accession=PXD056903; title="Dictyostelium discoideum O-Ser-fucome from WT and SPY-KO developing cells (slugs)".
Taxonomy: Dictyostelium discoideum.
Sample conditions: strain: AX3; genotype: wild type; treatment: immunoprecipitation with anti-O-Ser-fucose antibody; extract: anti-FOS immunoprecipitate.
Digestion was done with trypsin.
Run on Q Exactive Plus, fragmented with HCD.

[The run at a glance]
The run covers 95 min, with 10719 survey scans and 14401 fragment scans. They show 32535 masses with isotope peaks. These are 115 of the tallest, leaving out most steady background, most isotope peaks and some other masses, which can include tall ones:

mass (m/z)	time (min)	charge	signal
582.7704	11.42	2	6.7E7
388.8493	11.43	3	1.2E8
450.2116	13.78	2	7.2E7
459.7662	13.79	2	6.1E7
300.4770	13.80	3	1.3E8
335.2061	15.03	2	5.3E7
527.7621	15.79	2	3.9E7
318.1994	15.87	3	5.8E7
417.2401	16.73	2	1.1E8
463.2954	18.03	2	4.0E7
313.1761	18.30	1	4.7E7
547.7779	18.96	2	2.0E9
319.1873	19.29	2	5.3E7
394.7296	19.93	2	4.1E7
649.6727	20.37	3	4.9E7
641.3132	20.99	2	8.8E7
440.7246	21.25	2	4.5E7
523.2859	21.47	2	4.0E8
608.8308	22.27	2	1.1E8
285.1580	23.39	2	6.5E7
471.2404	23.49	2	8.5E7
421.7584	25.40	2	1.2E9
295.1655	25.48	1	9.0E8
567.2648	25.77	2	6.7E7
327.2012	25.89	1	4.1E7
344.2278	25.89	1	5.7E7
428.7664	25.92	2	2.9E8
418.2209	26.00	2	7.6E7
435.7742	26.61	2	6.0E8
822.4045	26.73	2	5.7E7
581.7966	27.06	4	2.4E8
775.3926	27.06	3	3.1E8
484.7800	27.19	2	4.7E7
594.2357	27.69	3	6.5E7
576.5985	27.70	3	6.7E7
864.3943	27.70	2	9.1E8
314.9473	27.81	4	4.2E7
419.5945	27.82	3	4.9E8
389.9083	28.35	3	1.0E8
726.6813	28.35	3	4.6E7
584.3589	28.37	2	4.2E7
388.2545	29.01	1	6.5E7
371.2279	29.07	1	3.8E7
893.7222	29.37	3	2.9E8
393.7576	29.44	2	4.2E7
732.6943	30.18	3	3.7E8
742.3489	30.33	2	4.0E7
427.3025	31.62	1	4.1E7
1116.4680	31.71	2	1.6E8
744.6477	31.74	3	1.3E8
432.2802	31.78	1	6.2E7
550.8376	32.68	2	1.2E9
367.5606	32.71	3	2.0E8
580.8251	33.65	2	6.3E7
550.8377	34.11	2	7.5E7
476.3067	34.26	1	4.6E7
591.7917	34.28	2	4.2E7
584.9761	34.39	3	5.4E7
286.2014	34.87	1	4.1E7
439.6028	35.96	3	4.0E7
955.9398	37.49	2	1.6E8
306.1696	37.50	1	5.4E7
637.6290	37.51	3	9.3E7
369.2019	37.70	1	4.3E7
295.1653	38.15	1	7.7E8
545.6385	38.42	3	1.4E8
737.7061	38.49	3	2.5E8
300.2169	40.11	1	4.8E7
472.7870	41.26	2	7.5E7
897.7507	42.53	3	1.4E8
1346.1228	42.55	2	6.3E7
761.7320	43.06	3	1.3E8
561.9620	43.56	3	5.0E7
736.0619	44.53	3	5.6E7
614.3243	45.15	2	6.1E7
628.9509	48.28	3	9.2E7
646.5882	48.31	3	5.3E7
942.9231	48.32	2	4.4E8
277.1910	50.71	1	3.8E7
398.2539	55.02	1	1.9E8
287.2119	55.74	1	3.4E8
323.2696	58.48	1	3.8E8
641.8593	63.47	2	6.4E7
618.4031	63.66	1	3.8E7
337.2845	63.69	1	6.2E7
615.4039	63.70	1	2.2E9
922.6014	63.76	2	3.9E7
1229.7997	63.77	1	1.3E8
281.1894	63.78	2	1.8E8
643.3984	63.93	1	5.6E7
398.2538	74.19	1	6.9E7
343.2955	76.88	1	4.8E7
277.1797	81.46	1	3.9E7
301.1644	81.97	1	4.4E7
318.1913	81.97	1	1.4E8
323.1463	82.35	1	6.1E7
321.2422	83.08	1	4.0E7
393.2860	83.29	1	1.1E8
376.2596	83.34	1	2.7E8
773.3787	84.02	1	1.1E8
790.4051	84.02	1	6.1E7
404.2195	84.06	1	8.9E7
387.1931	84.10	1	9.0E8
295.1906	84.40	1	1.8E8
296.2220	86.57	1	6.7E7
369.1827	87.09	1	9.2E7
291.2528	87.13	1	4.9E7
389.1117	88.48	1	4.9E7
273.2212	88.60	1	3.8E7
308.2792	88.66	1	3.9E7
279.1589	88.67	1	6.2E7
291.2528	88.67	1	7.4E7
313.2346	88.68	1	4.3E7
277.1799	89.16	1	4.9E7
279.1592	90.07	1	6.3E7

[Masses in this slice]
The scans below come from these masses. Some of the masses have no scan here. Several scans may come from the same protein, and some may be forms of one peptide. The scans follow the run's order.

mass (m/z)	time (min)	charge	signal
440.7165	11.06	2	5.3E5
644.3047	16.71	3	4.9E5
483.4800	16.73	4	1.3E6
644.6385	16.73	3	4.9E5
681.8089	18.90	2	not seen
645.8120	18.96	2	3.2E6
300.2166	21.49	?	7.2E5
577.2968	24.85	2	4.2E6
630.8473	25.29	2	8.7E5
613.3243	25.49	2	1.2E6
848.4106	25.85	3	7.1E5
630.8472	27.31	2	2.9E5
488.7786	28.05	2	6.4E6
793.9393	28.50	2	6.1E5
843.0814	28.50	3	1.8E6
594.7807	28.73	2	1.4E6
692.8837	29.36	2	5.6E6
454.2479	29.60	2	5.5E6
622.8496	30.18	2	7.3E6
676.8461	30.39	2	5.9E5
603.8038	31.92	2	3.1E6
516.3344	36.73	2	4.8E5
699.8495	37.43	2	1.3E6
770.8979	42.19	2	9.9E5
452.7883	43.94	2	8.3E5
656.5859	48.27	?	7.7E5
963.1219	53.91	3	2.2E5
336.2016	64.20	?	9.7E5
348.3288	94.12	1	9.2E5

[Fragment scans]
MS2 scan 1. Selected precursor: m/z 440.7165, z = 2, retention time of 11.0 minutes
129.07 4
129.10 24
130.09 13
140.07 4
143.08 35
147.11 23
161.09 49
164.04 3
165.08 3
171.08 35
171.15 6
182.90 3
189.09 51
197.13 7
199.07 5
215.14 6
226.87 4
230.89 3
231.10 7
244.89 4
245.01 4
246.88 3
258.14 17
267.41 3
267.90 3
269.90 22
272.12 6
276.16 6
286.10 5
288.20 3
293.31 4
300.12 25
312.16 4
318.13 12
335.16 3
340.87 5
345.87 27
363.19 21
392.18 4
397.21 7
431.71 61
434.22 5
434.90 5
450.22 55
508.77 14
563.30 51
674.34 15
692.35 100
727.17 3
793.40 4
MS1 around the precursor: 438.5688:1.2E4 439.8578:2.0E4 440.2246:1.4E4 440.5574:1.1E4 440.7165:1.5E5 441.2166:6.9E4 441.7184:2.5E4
What each peak is: y1 +K = 147.11; y2 +E = 276.16; y3 +S = 363.19; y4 +S = 450.22; y5 +I = 563.30; y6 +E = 692.35; y7 +T = 793.40; y7^2 = 397.21; b2 +ST = 189.09; b3 +E = 318.13; y1-18 = 129.10; y1-17 = 130.09; y2-18 = 258.14; y6-18 = 674.34; b2-18 = 171.08; b3-18 = 300.12; a2 = 161.09; precursor-18^2 = 431.71; internal TE = 231.10
Rank 1: STEISSEK
Probability: 0.99
Alternative assignments: none close

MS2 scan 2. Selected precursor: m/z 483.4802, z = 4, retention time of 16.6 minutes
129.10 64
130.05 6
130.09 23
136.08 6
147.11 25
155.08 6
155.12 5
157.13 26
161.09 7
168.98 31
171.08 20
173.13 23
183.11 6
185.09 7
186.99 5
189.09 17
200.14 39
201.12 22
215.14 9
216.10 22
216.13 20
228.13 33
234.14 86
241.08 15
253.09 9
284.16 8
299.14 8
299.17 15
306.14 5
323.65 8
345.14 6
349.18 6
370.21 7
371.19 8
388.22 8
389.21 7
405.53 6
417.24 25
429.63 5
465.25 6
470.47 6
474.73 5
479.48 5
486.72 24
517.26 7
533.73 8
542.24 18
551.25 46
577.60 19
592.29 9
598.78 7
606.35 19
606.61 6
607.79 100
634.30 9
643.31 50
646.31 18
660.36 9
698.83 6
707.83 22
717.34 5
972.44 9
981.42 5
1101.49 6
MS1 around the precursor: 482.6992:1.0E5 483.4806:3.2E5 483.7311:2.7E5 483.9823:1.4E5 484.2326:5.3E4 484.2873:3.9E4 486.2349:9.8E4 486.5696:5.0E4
What each peak is: y1 +K = 147.11; y2 +S = 234.14; y3 +D = 349.18; y5 +DK = 592.29; y8 +NEH = 972.44; y8^2 = 486.72; y9 +E = 1101.49; y9^2 = 551.25; y10^2 +L = 607.79; y10^3 = 405.53; y11^2 +A = 643.31; y12^2 +E = 707.83; y15^3 +TSQ = 577.60; y16^3 +S = 606.61; b2 +LS = 201.12; b4 +TS = 389.21; b5 +Q = 517.26; b6 +E = 646.31; b7 +A = 717.34; y1-18 = 129.10; y1-17 = 130.09; y2-18 = 216.13; y9-18^2 = 542.24; y10-18^2 = 598.78; y11-18^2 = 634.30; y12-18^2 = 698.83; b2-18 = 183.11; b3-18 = 284.16; b4-18 = 371.19; a2 = 173.13; internal ST-28 = 161.09; internal ST-18 = 171.08; internal ST = 189.09; internal SQ = 216.10; internal HD = 253.09
Rank 1: LSTSQEALENEHDKDSK
Probability: 0.99
Alternative assignments: none close

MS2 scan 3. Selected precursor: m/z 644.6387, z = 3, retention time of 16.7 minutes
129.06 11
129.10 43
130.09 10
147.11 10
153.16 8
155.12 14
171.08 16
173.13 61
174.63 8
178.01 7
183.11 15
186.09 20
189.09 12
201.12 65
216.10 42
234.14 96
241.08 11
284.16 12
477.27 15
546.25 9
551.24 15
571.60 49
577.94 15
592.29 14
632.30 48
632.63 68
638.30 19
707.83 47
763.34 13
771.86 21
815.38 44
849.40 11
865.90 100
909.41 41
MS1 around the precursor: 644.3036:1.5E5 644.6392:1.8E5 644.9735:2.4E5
What each peak is: y1 +K = 147.11; y2 +S = 234.14; y4 +KD = 477.27; y5 +D = 592.29; y9^2 = 551.24; y12^2 +EAL = 707.83; y13^2 +Q = 771.86; y14^2 +S = 815.38; y15^2 +T = 865.90; y16^2 +S = 909.41; b2 +LS = 201.12; y1-18 = 129.10; y1-17 = 130.09; y13-17^2 = 763.34; b2-18 = 183.11; b3-18 = 284.16; a2 = 173.13; precursor-18^3 = 638.30; internal ST-18 = 171.08; internal ST = 189.09; internal SQ = 216.10
Rank 1: LSTSQEALENEHDKDSK via the M+1 peak
Probability: 0.99
Alternative assignments: none close

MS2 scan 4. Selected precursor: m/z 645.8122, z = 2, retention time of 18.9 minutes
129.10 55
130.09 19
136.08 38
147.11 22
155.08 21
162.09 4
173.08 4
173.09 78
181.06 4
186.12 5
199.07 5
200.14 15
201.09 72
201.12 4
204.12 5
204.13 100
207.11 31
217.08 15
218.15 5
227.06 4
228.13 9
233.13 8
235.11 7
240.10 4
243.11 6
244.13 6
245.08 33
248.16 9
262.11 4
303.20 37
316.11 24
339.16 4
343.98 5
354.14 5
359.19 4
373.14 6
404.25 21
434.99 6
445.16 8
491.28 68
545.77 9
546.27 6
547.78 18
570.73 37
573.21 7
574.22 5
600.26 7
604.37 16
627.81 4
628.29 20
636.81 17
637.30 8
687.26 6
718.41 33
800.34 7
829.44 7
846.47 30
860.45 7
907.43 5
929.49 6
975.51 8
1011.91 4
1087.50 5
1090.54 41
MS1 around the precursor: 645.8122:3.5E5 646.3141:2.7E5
What each peak is: y1 +K = 147.11; y2 +G = 204.13; y3 +V = 303.20; y4 +T = 404.25; y5 +S = 491.28; y6 +I = 604.37; y7 +N = 718.41; y8 +Q = 846.47; y9 +E = 975.51; y10 +D = 1090.54; y10^2 = 545.77; b2 +AE = 201.09; b3 +D = 316.11; b4 +E = 445.16; b5 +Q = 573.21; b6 +N = 687.26; b7 +I = 800.34; b10 +STV = 1087.50; y1-18 = 129.10; y1-17 = 130.09; y2-18 = 186.12; y8-17 = 829.44; a2 = 173.09; precursor-18^2 = 636.81; precursor-17^2 = 637.30; internal NI-28 = 200.14; internal ED-28 = 217.08; internal ED-18 = 227.06; internal NI = 228.13; internal QN = 243.11; internal ED = 245.08; internal DEQ = 373.14
Rank 1: AEDEQNISTVGK
Probability: 0.99
Alternative assignments: none close

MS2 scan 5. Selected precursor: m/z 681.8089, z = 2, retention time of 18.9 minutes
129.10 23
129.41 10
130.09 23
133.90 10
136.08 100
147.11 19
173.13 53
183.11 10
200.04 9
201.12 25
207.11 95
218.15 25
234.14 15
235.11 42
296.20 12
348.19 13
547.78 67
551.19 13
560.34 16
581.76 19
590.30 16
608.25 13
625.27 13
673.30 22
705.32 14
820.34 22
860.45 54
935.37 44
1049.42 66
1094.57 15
What each peak is: y1 +K = 147.11; y2 +S = 234.14; y3 +N = 348.19; y5 +NQ = 590.30; y6 +D = 705.32; y7 +D = 820.34; y8 +D = 935.37; y9 +N = 1049.42; y10^2 +I = 581.76; y11^2 +S = 625.27; b2 +IS = 201.12; y1-18 = 129.10; y1-17 = 130.09; b2-18 = 183.11; b3-18 = 296.20; a2 = 173.13; precursor-17^2 = 673.30
Rank 1: ISINDDDNQNSK
Probability: 0.99
Alternative assignments: none close

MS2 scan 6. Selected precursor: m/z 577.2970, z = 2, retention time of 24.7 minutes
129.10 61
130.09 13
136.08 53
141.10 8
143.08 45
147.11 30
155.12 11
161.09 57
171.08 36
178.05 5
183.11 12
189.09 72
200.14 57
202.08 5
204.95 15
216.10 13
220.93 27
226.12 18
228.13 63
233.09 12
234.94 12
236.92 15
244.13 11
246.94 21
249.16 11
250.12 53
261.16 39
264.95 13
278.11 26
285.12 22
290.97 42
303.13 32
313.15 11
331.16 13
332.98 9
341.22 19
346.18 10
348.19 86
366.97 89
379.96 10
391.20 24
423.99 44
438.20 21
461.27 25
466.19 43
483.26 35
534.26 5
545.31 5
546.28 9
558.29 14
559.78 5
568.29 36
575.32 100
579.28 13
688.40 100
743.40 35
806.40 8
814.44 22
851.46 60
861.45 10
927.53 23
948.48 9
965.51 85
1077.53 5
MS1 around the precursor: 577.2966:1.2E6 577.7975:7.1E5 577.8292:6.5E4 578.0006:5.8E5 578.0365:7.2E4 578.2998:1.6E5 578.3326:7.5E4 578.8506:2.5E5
What each peak is: y1 +K = 147.11; y2 +N = 261.16; y3 +S = 348.19; y4 +I = 461.27; y5 +N = 575.32; y6 +I = 688.40; y7 +Y = 851.46; y8 +N = 965.51; y8^2 = 483.26; b2 +ST = 189.09; b3 +N = 303.13; b4 +Y = 466.19; b5 +I = 579.28; b7 +NI = 806.40; y1-18 = 129.10; y1-17 = 130.09; y2-17 = 244.13; y3-17 = 331.16; y5-17 = 558.29; y8-17 = 948.48; b2-18 = 171.08; b3-18 = 285.12; a2 = 161.09; a4 = 438.20; precursor-18^2 = 568.29; internal IN-28 = 200.14; internal SN = 202.08; internal TN = 216.10; internal IN = 228.13; internal NY-28 = 250.12; internal NY = 278.11; internal INI = 341.22; internal NYI = 391.20; immonium Y = 136.08
Rank 1: STNYINISNK
Probability: 0.99
Alternative assignments: none close

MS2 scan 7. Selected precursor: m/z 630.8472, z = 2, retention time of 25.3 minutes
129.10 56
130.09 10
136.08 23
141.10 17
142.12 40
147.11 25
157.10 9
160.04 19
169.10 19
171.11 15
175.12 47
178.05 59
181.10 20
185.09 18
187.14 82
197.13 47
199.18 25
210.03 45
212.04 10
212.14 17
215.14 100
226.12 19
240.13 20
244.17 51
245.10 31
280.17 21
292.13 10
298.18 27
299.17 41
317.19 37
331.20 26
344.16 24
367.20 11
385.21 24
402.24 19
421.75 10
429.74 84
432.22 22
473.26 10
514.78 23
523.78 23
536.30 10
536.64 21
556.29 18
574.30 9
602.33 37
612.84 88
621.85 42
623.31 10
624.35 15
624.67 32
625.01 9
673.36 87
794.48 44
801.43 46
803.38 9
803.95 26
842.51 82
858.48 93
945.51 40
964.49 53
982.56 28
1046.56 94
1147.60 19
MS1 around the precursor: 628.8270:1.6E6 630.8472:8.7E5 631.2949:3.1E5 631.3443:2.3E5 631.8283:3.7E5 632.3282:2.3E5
What each peak is: y1 +K = 147.11; y2 +P = 244.17; y3 +S = 331.20; y4 +A = 402.24; y8 = 858.48; y8^2 = 429.74; y9 +S = 945.51; y9^2 = 473.26; y10 +T = 1046.56; y10^2 = 523.78; y11 +T = 1147.60; y11^2 = 574.30; b2 +IT = 215.14; y1-18 = 129.10; y1-17 = 130.09; y8-64 = 794.48; y10-64 = 982.56; y10-18^2 = 514.78; b2-18 = 197.13; b3-18 = 298.18; b4-18 = 385.21; a2 = 187.14; precursor-18^2 = 621.85; internal PM(ox)V = 344.16
Rank 1: ITTSPM(ox)VIASPK
Probability: 0.99
Alternative assignments: none close

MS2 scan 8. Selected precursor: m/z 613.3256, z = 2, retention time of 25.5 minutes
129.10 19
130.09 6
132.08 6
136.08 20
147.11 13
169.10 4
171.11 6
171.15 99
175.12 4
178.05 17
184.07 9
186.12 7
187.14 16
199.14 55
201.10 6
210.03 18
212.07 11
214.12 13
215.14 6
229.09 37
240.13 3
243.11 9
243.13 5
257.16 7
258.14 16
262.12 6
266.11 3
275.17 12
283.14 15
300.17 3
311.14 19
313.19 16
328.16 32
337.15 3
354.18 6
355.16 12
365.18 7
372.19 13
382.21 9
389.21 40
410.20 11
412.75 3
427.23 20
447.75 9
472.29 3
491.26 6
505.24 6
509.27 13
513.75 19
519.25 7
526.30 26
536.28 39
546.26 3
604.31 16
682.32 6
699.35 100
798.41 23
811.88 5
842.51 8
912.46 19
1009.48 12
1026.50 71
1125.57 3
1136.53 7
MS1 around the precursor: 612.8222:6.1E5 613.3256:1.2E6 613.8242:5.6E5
What each peak is: y1 +K = 147.11; y2 +Q = 275.17; y3 +N = 389.21; y4 +F = 536.28; y5 +Y = 699.35; y6 +V = 798.41; y7 +N = 912.46; y8 +N = 1026.50; y8^2 = 513.75; y9 +V = 1125.57; b2 +VV = 199.14; b3 +N = 313.19; b4 +N = 427.23; b5 +V = 526.30; y1-18 = 129.10; y1-17 = 130.09; y2-18 = 257.16; y2-17 = 258.14; y3-17 = 372.19; y4-17 = 519.25; y5-17 = 682.32; y8-17 = 1009.48; y8-17^2 = 505.24; b4-17 = 410.20; b5-17 = 509.27; a2 = 171.15; precursor-17^2 = 604.31; internal VN-28 = 186.12; internal NN-28 = 201.10; internal VN = 214.12; internal NN = 229.09; internal NQ = 243.11; internal FN = 262.12; internal VNN = 328.16; immonium Y = 136.08
Rank 1: VVNNVYFNQK via the M+1 peak
Probability: 0.99
Alternative assignments: none close

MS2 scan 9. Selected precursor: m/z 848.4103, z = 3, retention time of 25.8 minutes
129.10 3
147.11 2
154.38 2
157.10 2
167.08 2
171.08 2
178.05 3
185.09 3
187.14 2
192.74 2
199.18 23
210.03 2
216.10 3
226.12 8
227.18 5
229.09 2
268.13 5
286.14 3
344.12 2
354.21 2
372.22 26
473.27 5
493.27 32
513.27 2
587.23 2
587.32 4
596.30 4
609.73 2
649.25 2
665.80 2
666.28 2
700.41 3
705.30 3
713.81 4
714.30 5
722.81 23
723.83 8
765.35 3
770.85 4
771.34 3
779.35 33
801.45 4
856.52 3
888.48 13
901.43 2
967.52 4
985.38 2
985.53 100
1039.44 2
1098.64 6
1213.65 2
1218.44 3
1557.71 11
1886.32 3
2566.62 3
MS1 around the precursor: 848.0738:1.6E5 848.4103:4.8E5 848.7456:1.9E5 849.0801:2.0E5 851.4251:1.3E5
What each peak is: y1 +K = 147.11; y3 +PQ = 372.22; y4 +T = 473.27; y5 +N = 587.32; y6 +L = 700.41; y7 +T = 801.45; y8 +S = 888.48; y9 +P = 985.53; y9^2 = 493.27; y11 +DL = 1213.65; b2 +IL = 227.18; b13^2 = 722.81; b14 +L = 1557.71; b14^2 = 779.35; y1-18 = 129.10; y3-18 = 354.21; y9-18 = 967.52; b13-18^2 = 713.81; b13-17^2 = 714.30; b14-17^2 = 770.85; a2 = 199.18; internal PS-28 = 157.10; internal PS-18 = 167.08; internal PS = 185.09; internal SQ = 216.10; internal PQ = 226.12; internal NN = 229.09; internal PST-18 = 268.13; internal PST = 286.14; internal NND = 344.12; internal PSTLN = 513.27
Rank 1: ILSQM(ox)HSSSNNNDLPSTLNTPQK via the M+1 peak
Probability: 0.98
Alternative assignments: none close

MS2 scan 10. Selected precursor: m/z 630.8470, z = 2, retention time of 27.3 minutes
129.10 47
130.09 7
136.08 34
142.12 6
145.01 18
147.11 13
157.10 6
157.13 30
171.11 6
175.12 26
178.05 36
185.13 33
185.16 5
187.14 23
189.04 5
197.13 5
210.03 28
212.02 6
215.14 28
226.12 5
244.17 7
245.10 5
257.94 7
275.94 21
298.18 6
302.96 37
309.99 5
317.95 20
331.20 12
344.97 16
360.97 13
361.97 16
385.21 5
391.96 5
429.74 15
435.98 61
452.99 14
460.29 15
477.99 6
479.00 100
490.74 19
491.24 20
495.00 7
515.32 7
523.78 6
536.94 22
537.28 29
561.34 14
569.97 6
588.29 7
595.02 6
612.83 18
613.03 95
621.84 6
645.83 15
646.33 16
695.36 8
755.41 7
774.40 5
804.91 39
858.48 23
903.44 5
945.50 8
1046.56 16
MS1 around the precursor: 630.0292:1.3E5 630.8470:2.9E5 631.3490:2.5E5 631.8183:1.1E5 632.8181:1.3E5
The same precursor as scan 7, but 2 min later. The peaks in common include that scan's y1, y2, y3, y8, y8^2, y9, y10 and y10^2.
What each peak is: y1 +K = 147.11; y2 +P = 244.17; y3 +S = 331.20; y5 +IA = 515.32; y8 +PM(ox)V = 858.48; y8^2 = 429.74; y9 +S = 945.50; y10 +T = 1046.56; y10^2 = 523.78; b2 +IT = 215.14; y1-18 = 129.10; y1-17 = 130.09; b2-18 = 197.13; b3-18 = 298.18; b4-18 = 385.21; a2 = 187.14; precursor-18^2 = 621.84
Rank 1: ITTSPM(ox)VIASPK
Probability: 0.99
Alternative assignments: none close

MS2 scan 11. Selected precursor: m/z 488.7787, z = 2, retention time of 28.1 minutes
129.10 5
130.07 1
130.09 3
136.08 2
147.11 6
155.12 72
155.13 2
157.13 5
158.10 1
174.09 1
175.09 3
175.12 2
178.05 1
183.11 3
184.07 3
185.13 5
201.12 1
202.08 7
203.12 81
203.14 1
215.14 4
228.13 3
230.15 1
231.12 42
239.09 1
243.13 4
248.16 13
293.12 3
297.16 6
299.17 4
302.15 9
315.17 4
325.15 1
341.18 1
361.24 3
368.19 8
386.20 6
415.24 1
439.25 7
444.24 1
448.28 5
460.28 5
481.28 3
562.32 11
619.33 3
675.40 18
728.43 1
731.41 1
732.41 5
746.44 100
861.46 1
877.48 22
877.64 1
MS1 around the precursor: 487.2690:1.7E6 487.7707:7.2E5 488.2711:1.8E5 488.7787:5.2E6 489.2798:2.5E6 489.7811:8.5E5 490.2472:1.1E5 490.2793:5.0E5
What each peak is: y1 +K = 147.11; y2 +T = 248.16; y3 +I = 361.24; y4 +S = 448.28; y5 +N = 562.32; y6 +L = 675.40; y7 +A = 746.44; y8 +M = 877.48; y8^2 = 439.25; b2 +VM = 231.12; b3 +A = 302.15; b4 +L = 415.24; y1-18 = 129.10; y1-17 = 130.09; y2-18 = 230.15; y7-18 = 728.43; a2 = 203.12; internal AL-28 = 157.13; internal NS-28 = 174.09; internal SI-18 = 183.11; internal NS-18 = 184.07; internal AL = 185.13; internal SI = 201.12; internal NS = 202.08; internal IT = 215.14; internal LN = 228.13; internal LNS-18 = 297.16; internal ALN = 299.17; internal LNS = 315.17; internal ALNS = 386.20
Rank 1: VMALNSITK
Probability: 0.99
Alternative assignments: none close

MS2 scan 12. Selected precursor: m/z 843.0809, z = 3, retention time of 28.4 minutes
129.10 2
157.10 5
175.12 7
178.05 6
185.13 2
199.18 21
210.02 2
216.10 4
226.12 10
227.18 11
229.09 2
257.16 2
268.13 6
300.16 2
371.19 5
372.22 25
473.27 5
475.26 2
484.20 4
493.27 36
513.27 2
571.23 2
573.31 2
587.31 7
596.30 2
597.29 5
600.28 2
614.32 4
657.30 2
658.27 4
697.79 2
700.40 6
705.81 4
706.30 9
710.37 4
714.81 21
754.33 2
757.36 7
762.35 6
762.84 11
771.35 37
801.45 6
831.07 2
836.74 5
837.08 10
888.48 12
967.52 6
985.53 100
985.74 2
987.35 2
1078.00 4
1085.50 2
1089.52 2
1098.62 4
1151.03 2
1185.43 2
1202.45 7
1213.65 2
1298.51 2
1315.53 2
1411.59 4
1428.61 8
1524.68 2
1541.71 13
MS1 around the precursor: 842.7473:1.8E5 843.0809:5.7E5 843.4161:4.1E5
What each peak is: y3 +PQK = 372.22; y4 +T = 473.27; y5 +N = 587.31; y6 +L = 700.40; y7 +T = 801.45; y8 +S = 888.48; y9 +P = 985.53; y9^2 = 493.27; y10 +L = 1098.62; y11 +D = 1213.65; b2 +IL = 227.18; b5 +SQM = 573.31; b6 +H = 710.37; b10 = 1085.50; b11^2 +N = 600.28; b12^2 +N = 657.30; b13 +D = 1428.61; b13^2 = 714.81; b14 +L = 1541.71; b14^2 = 771.35; b20^2 = 1078.00; y1-18 = 129.10; y2-18 = 257.16; y9-18 = 967.52; b13-17 = 1411.59; b13-18^2 = 705.81; b13-17^2 = 706.30; b14-17 = 1524.68; b14-18^2 = 762.35; b14-17^2 = 762.84; a2 = 199.18; precursor-18^3 = 836.74; precursor-17^3 = 837.08; internal SQ = 216.10; internal PQ = 226.12; internal NN = 229.09; internal SQMH = 484.20; internal PSTLN = 513.27; internal PSTLNT = 614.32
Rank 1: ILSQMHSSSNNNDLPSTLNTPQK via the M+1 peak
Probability: 0.99
Alternative assignments: none close

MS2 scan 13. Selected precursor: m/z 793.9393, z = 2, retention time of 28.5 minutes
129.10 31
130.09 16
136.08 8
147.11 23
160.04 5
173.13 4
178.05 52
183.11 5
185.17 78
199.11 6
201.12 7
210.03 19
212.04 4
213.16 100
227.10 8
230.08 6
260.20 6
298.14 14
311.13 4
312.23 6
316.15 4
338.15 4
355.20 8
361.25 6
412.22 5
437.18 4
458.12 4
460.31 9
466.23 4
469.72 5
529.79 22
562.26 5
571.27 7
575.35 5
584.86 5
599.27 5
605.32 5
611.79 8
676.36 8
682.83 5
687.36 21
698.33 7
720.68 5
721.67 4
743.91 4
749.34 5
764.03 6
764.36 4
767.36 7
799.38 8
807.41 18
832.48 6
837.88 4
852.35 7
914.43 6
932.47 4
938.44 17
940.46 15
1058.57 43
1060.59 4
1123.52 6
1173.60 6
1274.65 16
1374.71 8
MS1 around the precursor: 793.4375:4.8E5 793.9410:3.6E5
What each peak is: y1 +K = 147.11; y2 +L = 260.20; y3 +T = 361.25; y4 +V = 460.31; y5 +D = 575.35; y7 +KE = 832.48; y9 +PE = 1058.57; y9^2 = 529.79; y10 +D = 1173.60; y11 +T = 1274.65; y12^2 +V = 687.36; y13^2 +L = 743.91; b2 +VL = 213.16; b3 +V = 312.23; y1-18 = 129.10; y1-17 = 130.09; a2 = 185.17; internal VT-28 = 173.13; internal VT-18 = 183.11; internal PE-28 = 199.11; internal VT = 201.12; internal PE = 227.10; internal VTD-18 = 298.14; internal VTD = 316.15; internal PEK = 355.20; internal PEKED = 599.27; internal PEKEDV = 698.33
Rank 1: VLVTDPEKEDVTLK via the M+1 peak
Probability: 0.99
Alternative assignments: none close

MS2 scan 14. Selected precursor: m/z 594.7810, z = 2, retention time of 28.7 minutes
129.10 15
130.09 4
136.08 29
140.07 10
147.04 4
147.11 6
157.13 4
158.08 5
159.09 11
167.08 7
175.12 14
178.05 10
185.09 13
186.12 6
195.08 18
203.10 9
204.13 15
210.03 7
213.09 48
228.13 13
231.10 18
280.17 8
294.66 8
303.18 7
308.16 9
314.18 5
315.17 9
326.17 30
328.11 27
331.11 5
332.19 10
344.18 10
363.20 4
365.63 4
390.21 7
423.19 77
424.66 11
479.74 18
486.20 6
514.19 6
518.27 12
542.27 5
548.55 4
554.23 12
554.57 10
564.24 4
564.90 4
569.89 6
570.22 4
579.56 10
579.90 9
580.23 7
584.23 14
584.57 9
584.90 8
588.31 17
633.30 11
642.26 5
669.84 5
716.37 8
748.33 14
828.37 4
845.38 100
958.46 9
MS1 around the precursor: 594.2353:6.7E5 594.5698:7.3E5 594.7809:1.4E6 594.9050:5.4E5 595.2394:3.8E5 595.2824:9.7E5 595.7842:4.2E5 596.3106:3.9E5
What each peak is: y1 +K = 147.11; y2 +G = 204.13; y3 +Q = 332.19; y4 +W = 518.27; y5 +D = 633.30; y6 +D = 748.33; y7 +P = 845.38; y7^2 = 423.19; y8 +L = 958.46; y8^2 = 479.74; b2 +ET = 231.10; b3 +L = 344.18; y1-18 = 129.10; y1-17 = 130.09; y2-18 = 186.12; y3-18 = 314.18; y3-17 = 315.17; b2-18 = 213.09; b3-18 = 326.17; a2 = 203.10; internal PDD = 328.11; internal PDDW = 514.19; internal PDDWQ = 642.26; immonium W = 159.09
Rank 1: ETLPDDWQGK
Probability: 0.99
Alternative assignments: none close

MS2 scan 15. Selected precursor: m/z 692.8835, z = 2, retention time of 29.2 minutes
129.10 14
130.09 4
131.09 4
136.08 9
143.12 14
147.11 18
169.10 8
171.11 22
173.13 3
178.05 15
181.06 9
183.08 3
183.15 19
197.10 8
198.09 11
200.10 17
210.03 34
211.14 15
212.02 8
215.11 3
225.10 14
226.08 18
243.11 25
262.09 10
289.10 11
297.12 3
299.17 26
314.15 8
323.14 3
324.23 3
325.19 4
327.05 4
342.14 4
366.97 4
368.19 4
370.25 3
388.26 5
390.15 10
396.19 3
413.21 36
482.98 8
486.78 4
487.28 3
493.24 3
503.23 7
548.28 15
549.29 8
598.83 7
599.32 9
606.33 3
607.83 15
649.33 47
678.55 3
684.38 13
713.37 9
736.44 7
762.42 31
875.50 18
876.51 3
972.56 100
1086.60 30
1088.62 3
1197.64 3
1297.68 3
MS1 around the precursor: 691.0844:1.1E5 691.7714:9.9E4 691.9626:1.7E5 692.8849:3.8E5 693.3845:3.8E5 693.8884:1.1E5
What each peak is: y1 +K = 147.11; y3 +QI = 388.26; y4 +C(cam) = 548.28; y5 +T = 649.33; y6 +I = 762.42; y7 +I = 875.50; y8 +P = 972.56; y8^2 = 486.78; y9 +N = 1086.60; y10^2 +Q = 607.83; b2 +VA = 171.11; b3 +Q = 299.17; b4 +N = 413.21; b7 +PII = 736.44; y1-18 = 129.10; y1-17 = 130.09; y3-18 = 370.25; y10-17 = 1197.64; y10-18^2 = 598.83; y10-17^2 = 599.32; b4-17 = 396.19; b5-17 = 493.24; b6-17 = 606.33; a2 = 143.12; precursor-17^2 = 684.38; internal PI-28 = 183.15; internal AQ = 200.10; internal PI = 211.14; internal QN-28 = 215.11; internal QN = 243.11; internal TC(cam) = 262.09; internal C(cam)Q = 289.10; internal AQN = 314.15; internal PII = 324.23; internal NPI = 325.19; internal TC(cam)Q = 390.15; internal ITC(cam)Q = 503.23; internal PIITC(cam)Q = 713.37
Rank 1: VAQNPIITC(cam)QIK
Probability: 0.99
Alternative assignments: none close

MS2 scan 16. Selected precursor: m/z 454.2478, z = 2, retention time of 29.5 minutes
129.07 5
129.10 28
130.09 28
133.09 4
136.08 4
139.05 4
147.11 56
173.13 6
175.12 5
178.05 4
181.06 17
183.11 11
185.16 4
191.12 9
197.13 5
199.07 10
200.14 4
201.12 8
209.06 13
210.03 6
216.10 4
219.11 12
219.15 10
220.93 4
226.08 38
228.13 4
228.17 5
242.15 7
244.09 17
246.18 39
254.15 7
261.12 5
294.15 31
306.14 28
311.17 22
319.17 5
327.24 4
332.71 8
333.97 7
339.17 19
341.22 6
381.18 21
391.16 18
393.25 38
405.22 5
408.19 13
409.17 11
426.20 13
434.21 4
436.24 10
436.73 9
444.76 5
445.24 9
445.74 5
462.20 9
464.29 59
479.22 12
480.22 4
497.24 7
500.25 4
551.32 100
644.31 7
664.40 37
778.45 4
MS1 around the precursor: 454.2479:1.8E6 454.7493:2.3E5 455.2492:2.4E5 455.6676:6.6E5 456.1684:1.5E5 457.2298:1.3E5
What each peak is: y1 +K = 147.11; y2 +V = 246.18; y3 +F = 393.25; y4 +A = 464.29; y5 +S = 551.32; y6 +L = 664.40; y6^2 = 332.71; y7 +N = 778.45; b2 +EN = 244.09; y1-18 = 129.10; y1-17 = 130.09; y2-18 = 228.17; b2-18 = 226.08; b3-18 = 339.17; b4-18 = 426.20; b5-18 = 497.24; b6-18 = 644.31; a2 = 216.10; precursor-18^2 = 445.24; internal LS-28 = 173.13; internal LS-18 = 183.11; internal AF-28 = 191.12; internal NL-28 = 200.14; internal LS = 201.12; internal AF = 219.11; internal NL = 228.13; internal SAF = 306.14; internal SAFV = 405.22
Rank 1: ENLSAFVK
Probability: 0.99
Alternative assignments: none close

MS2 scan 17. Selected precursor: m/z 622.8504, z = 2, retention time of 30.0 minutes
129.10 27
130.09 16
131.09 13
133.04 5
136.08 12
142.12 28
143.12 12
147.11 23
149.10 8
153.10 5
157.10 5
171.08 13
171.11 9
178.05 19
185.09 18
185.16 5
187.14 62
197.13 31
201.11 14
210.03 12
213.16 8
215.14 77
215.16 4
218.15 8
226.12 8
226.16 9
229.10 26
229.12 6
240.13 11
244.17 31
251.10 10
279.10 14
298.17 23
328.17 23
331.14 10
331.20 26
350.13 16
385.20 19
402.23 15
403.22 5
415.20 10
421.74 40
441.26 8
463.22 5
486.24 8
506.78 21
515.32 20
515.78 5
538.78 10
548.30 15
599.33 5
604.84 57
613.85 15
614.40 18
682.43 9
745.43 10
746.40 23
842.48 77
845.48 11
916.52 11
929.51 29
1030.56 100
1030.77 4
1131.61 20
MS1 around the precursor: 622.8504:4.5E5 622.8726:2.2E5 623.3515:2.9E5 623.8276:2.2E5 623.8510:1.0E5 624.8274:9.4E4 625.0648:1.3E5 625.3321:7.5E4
Against scan 10, the neutral mass is about 15.99 Da lighter. The peaks in common include scan 10's b2, y1, y2, y3 and y5. Shifted by that mass, divided by the ion's charge: that scan's y8 to 842.48, y8^2 to 421.74, y9 to 929.51, y10 to 1030.56, y10^2 to 515.78.
What each peak is: y1 +K = 147.11; y2 +P = 244.17; y3 +S = 331.20; y4 +A = 402.23; y5 +I = 515.32; y7 +MV = 745.43; y8 +P = 842.48; y8^2 = 421.74; y9 +S = 929.51; y10 +T = 1030.56; y10^2 = 515.78; y11 +T = 1131.61; b2 +IT = 215.14; b4 +TS = 403.22; y1-18 = 129.10; y1-17 = 130.09; y2-18 = 226.16; y10-18^2 = 506.78; b2-18 = 197.13; b3-18 = 298.17; b4-18 = 385.20; a2 = 187.14; precursor-18^2 = 613.85; internal SP = 185.09; internal VI-28 = 185.16; internal PM-28 = 201.11; internal VI = 213.16; internal PM = 229.10; internal PMV = 328.17; internal SPMV = 415.20; internal PMVI = 441.26; internal PMVIAS = 599.33
Rank 1: ITTSPMVIASPK
Probability: 0.99
Alternative assignments: none close

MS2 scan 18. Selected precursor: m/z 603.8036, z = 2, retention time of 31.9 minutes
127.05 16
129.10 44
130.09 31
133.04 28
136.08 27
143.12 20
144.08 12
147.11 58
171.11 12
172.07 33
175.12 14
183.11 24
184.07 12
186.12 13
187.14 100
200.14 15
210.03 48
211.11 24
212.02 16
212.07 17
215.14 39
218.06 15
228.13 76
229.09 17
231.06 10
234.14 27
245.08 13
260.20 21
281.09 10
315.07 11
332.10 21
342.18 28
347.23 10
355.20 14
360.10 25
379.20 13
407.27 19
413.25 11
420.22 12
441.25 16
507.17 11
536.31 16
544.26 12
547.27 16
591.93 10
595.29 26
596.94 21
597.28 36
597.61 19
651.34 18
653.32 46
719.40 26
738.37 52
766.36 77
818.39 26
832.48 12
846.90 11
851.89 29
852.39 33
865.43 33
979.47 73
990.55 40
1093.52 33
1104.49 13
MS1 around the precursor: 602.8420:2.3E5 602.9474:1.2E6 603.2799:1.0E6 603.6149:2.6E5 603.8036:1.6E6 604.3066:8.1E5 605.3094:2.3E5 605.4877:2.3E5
What each peak is: y1 +K = 147.11; y2 +L = 260.20; y3 +F = 407.27; y4 +E = 536.31; y5 +D = 651.34; y6 +D = 766.36; y7 +V = 865.43; y8 +N = 979.47; y9 +N = 1093.52; y9^2 = 547.27; b2 +IN = 228.13; b3 +N = 342.18; b4 +V = 441.25; y1-18 = 129.10; y1-17 = 130.09; b2-17 = 211.11; a2 = 200.14; a4 = 413.25; precursor-17^2 = 595.29; internal DDE = 360.10; internal DDEF = 507.17
Rank 1: INNVDDEFLK
Probability: 0.99
Alternative assignments: none close

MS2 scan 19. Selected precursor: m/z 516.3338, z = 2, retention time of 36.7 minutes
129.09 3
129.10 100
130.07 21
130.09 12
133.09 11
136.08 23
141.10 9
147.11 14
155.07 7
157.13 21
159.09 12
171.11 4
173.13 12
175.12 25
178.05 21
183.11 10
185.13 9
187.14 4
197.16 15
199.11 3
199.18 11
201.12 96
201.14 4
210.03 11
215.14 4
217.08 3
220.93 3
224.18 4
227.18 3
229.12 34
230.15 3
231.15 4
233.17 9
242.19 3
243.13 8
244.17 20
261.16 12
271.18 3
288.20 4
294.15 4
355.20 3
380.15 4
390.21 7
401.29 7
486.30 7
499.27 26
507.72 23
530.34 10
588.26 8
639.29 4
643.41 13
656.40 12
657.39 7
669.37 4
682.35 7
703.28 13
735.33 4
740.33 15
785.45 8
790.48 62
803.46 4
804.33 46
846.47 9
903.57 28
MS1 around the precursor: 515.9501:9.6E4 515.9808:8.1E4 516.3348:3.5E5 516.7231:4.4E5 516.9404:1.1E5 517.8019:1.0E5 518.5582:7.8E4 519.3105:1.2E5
What each peak is: y1 +R = 175.12; y2 +I = 288.20; y3 +L = 401.29; y4 +E = 530.34; y5 +L = 643.41; y6 +F = 790.48; y7 +I = 903.57; b2 +KI = 242.19; y2-17 = 271.18; b2-18 = 224.18
Rank 1: KIFLELIR
Probability: 0.99
Alternative assignments: none close

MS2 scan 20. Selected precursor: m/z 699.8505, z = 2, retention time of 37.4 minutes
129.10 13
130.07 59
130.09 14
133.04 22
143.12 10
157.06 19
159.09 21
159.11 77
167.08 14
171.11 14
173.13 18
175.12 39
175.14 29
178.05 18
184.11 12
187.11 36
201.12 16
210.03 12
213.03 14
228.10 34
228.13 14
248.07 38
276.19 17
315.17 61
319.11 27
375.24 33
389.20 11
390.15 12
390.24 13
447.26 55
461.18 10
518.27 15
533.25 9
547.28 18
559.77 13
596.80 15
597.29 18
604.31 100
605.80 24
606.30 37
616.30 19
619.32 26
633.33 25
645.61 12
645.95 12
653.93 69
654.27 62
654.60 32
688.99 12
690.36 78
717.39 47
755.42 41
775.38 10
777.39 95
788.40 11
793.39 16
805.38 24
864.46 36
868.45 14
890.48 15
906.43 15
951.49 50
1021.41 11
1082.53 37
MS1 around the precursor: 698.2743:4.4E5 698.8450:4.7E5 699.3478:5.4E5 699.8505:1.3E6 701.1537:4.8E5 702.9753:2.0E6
What each peak is: y1 +R = 175.12; y3 +SI = 375.24; y5 +GD = 547.28; y6 +G = 604.31; y7 +I = 717.39; y8 +F = 864.46; y9 +S = 951.49; y10 +M = 1082.53; y11^2 +Q = 605.80; b2 +SV = 187.11; b3 +Q = 315.17; b5 +MS = 533.25; b7 +FI = 793.39; y11-18^2 = 596.80; y11-17^2 = 597.29; b7-18 = 775.38; a2 = 159.11; internal IGG = 228.13; y11^2 13C = 606.30
Rank 1: SVQMSFIGGDSIR via the M+2 peak
Probability: 0.99
Alternative assignments: none close

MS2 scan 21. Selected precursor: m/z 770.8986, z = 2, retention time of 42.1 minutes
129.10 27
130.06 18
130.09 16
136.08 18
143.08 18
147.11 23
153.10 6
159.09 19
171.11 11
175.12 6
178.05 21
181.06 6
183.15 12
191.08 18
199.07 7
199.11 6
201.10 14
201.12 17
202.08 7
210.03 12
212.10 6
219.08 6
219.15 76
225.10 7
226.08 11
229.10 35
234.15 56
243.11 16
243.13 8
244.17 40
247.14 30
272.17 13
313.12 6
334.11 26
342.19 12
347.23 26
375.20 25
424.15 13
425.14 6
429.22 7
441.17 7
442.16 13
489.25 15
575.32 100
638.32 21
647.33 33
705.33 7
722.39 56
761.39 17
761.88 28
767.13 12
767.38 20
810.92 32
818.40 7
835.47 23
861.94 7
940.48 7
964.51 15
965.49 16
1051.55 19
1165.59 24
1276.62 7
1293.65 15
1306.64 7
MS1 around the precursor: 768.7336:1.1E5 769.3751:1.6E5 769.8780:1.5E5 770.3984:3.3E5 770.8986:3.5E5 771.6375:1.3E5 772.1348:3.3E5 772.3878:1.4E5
What each peak is: y1 +K = 147.11; y2 +S = 234.15; y3 +I = 347.23; y5 +PM = 575.32; y6 +F = 722.39; y7 +I = 835.47; y8 +E = 964.51; y9 +S = 1051.55; y10 +N = 1165.59; y11 +Q = 1293.65; y11^2 = 647.33; b2 +FV = 247.14; b3 +Q = 375.20; b4 +N = 489.25; b6 +SE = 705.33; b7 +I = 818.40; b11 = 1306.64; y1-18 = 129.10; y1-17 = 130.09; y11-17 = 1276.62; y11-18^2 = 638.32; a2 = 219.15; precursor-18^2 = 761.39; precursor-17^2 = 761.88; internal PM-28 = 201.10; internal IS = 201.12; internal NS = 202.08; internal PM = 229.10; internal QN = 243.11; internal EI = 243.13; internal PMI = 342.19; internal PMIS = 429.22
Rank 1: FVQNSEIFPMISK via the M+1 peak
Probability: 0.99
Alternative assignments: none close

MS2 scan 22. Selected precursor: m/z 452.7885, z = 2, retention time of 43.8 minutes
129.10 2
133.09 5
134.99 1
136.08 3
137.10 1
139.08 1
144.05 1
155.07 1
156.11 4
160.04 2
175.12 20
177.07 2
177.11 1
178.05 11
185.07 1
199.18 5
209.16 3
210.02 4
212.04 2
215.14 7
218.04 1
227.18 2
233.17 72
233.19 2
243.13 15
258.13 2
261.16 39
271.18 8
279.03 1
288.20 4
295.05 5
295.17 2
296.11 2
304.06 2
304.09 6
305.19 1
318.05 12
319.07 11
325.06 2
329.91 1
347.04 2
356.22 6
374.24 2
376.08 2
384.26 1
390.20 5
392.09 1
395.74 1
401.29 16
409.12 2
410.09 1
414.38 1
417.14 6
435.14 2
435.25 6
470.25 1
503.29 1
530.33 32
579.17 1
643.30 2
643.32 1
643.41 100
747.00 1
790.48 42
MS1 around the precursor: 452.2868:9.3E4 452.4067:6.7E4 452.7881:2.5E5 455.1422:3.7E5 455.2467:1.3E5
What each peak is: y1 +R = 175.12; y2 +I = 288.20; y3 +L = 401.29; y4 +E = 530.33; y5 +L = 643.41; y6 +F = 790.48; y6^2 = 395.74; b2 +IF = 261.16; b3 +L = 374.24; b4 +E = 503.29; y2-17 = 271.18; y3-17 = 384.26; a2 = 233.17; internal LI-28 = 199.18; internal LE-28 = 215.14; internal LI = 227.18; internal LE = 243.13; internal LEL = 356.22; internal FLE = 390.20
Rank 1: IFLELIR via the M+1 peak
Probability: 0.99
Alternative assignments: none close

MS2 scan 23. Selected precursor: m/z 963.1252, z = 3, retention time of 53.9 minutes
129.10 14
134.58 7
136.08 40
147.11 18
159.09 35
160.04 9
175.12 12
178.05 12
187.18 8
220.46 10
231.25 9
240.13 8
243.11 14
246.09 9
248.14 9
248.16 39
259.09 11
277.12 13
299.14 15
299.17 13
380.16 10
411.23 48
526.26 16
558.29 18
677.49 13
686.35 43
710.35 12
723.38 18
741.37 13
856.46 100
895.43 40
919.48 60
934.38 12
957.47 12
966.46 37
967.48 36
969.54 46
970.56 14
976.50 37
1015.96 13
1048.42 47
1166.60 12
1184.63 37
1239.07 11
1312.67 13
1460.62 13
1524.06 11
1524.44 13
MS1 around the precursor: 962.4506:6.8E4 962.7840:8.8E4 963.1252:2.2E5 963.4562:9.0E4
What each peak is: y1 +K = 147.11; y2 +T = 248.16; y3 +Y = 411.23; y4 +F = 558.29; y5 +Q = 686.35; y7 +GL = 856.46; y8 +I = 969.54; y10 +SQ = 1184.63; y16^2 = 919.48; y17^2 +N = 976.50; b8 = 1048.42; y1-18 = 129.10; b3-18 = 380.16; internal NQ = 243.11; internal MN = 246.09; internal EE = 259.09; internal FE = 277.12; internal NPS = 299.14; internal QIG = 299.17; internal PSNIN = 526.26; immonium Y = 136.08
Rank 1: YSFEEFMNPSNINQSQIGLQFYTK via the M+2 peak
Probability: 0.90
Alternative assignments: none close

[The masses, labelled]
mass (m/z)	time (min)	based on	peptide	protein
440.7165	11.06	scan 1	STEISSEK	RCR-type E3 ubiquitin transferase (Q54P29)
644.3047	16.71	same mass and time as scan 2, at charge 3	LSTSQEALENEHDKDSK	RCR-type E3 ubiquitin transferase (Q54P29)
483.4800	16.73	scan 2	LSTSQEALENEHDKDSK	RCR-type E3 ubiquitin transferase (Q54P29)
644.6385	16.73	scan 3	LSTSQEALENEHDKDSK via the M+1 peak	RCR-type E3 ubiquitin transferase (Q54P29)
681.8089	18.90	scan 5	ISINDDDNQNSK	RCR-type E3 ubiquitin transferase (Q54P29)
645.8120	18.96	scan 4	AEDEQNISTVGK	RCR-type E3 ubiquitin transferase (Q54P29)
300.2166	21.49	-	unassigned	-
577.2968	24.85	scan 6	STNYINISNK	RCR-type E3 ubiquitin transferase (Q54P29)
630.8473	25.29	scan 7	ITTSPM(ox)VIASPK	RCR-type E3 ubiquitin transferase (Q54P29)
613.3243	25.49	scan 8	VVNNVYFNQK via the M+1 peak	RCR-type E3 ubiquitin transferase (Q54P29)
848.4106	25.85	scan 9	ILSQM(ox)HSSSNNNDLPSTLNTPQK via the M+1 peak	RCR-type E3 ubiquitin transferase (Q54P29)
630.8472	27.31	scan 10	ITTSPM(ox)VIASPK	RCR-type E3 ubiquitin transferase (Q54P29)
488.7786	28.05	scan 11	VMALNSITK	RCR-type E3 ubiquitin transferase (Q54P29)
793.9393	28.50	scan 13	VLVTDPEKEDVTLK via the M+1 peak	RCR-type E3 ubiquitin transferase (Q54P29)
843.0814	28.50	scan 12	ILSQMHSSSNNNDLPSTLNTPQK via the M+1 peak	RCR-type E3 ubiquitin transferase (Q54P29)
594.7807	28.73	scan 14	ETLPDDWQGK	RCR-type E3 ubiquitin transferase (Q54P29)
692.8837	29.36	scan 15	VAQNPIITC(cam)QIK	RCR-type E3 ubiquitin transferase (Q54P29)
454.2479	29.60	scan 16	ENLSAFVK	RCR-type E3 ubiquitin transferase (Q54P29)
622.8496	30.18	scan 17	ITTSPMVIASPK	RCR-type E3 ubiquitin transferase (Q54P29)
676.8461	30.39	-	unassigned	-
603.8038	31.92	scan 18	INNVDDEFLK	RCR-type E3 ubiquitin transferase (Q54P29)
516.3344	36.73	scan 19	KIFLELIR	RCR-type E3 ubiquitin transferase (Q54P29)
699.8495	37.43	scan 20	SVQMSFIGGDSIR via the M+2 peak	RCR-type E3 ubiquitin transferase (Q54P29)
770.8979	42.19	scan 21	FVQNSEIFPMISK via the M+1 peak	RCR-type E3 ubiquitin transferase (Q54P29)
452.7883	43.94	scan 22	IFLELIR via the M+1 peak	RCR-type E3 ubiquitin transferase (Q54P29)
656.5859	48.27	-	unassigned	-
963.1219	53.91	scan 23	YSFEEFMNPSNINQSQIGLQFYTK via the M+2 peak	RCR-type E3 ubiquitin transferase (Q54P29)
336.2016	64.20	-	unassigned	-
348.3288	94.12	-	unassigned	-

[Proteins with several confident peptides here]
- Scans 1, 2, 3, 4, 5, 6, 7, 8, 9, 10, 11, 12, 13, 14, 15, 16, 17, 18, 19, 20, 21, 22 and 23: 19 peptides of RCR-type E3 ubiquitin transferase (DDB_G0284853, Q54P29). These scans cover residues 2517-2533, 2702-2709, 2719-2746, 2854-2865, 2869-2892, 3024-3040, 3070-3091, 3141-3176, 3185-3196, 3256-3265, 3330-3341, 3362-3374 and 3380-3393 of its 4164 residues.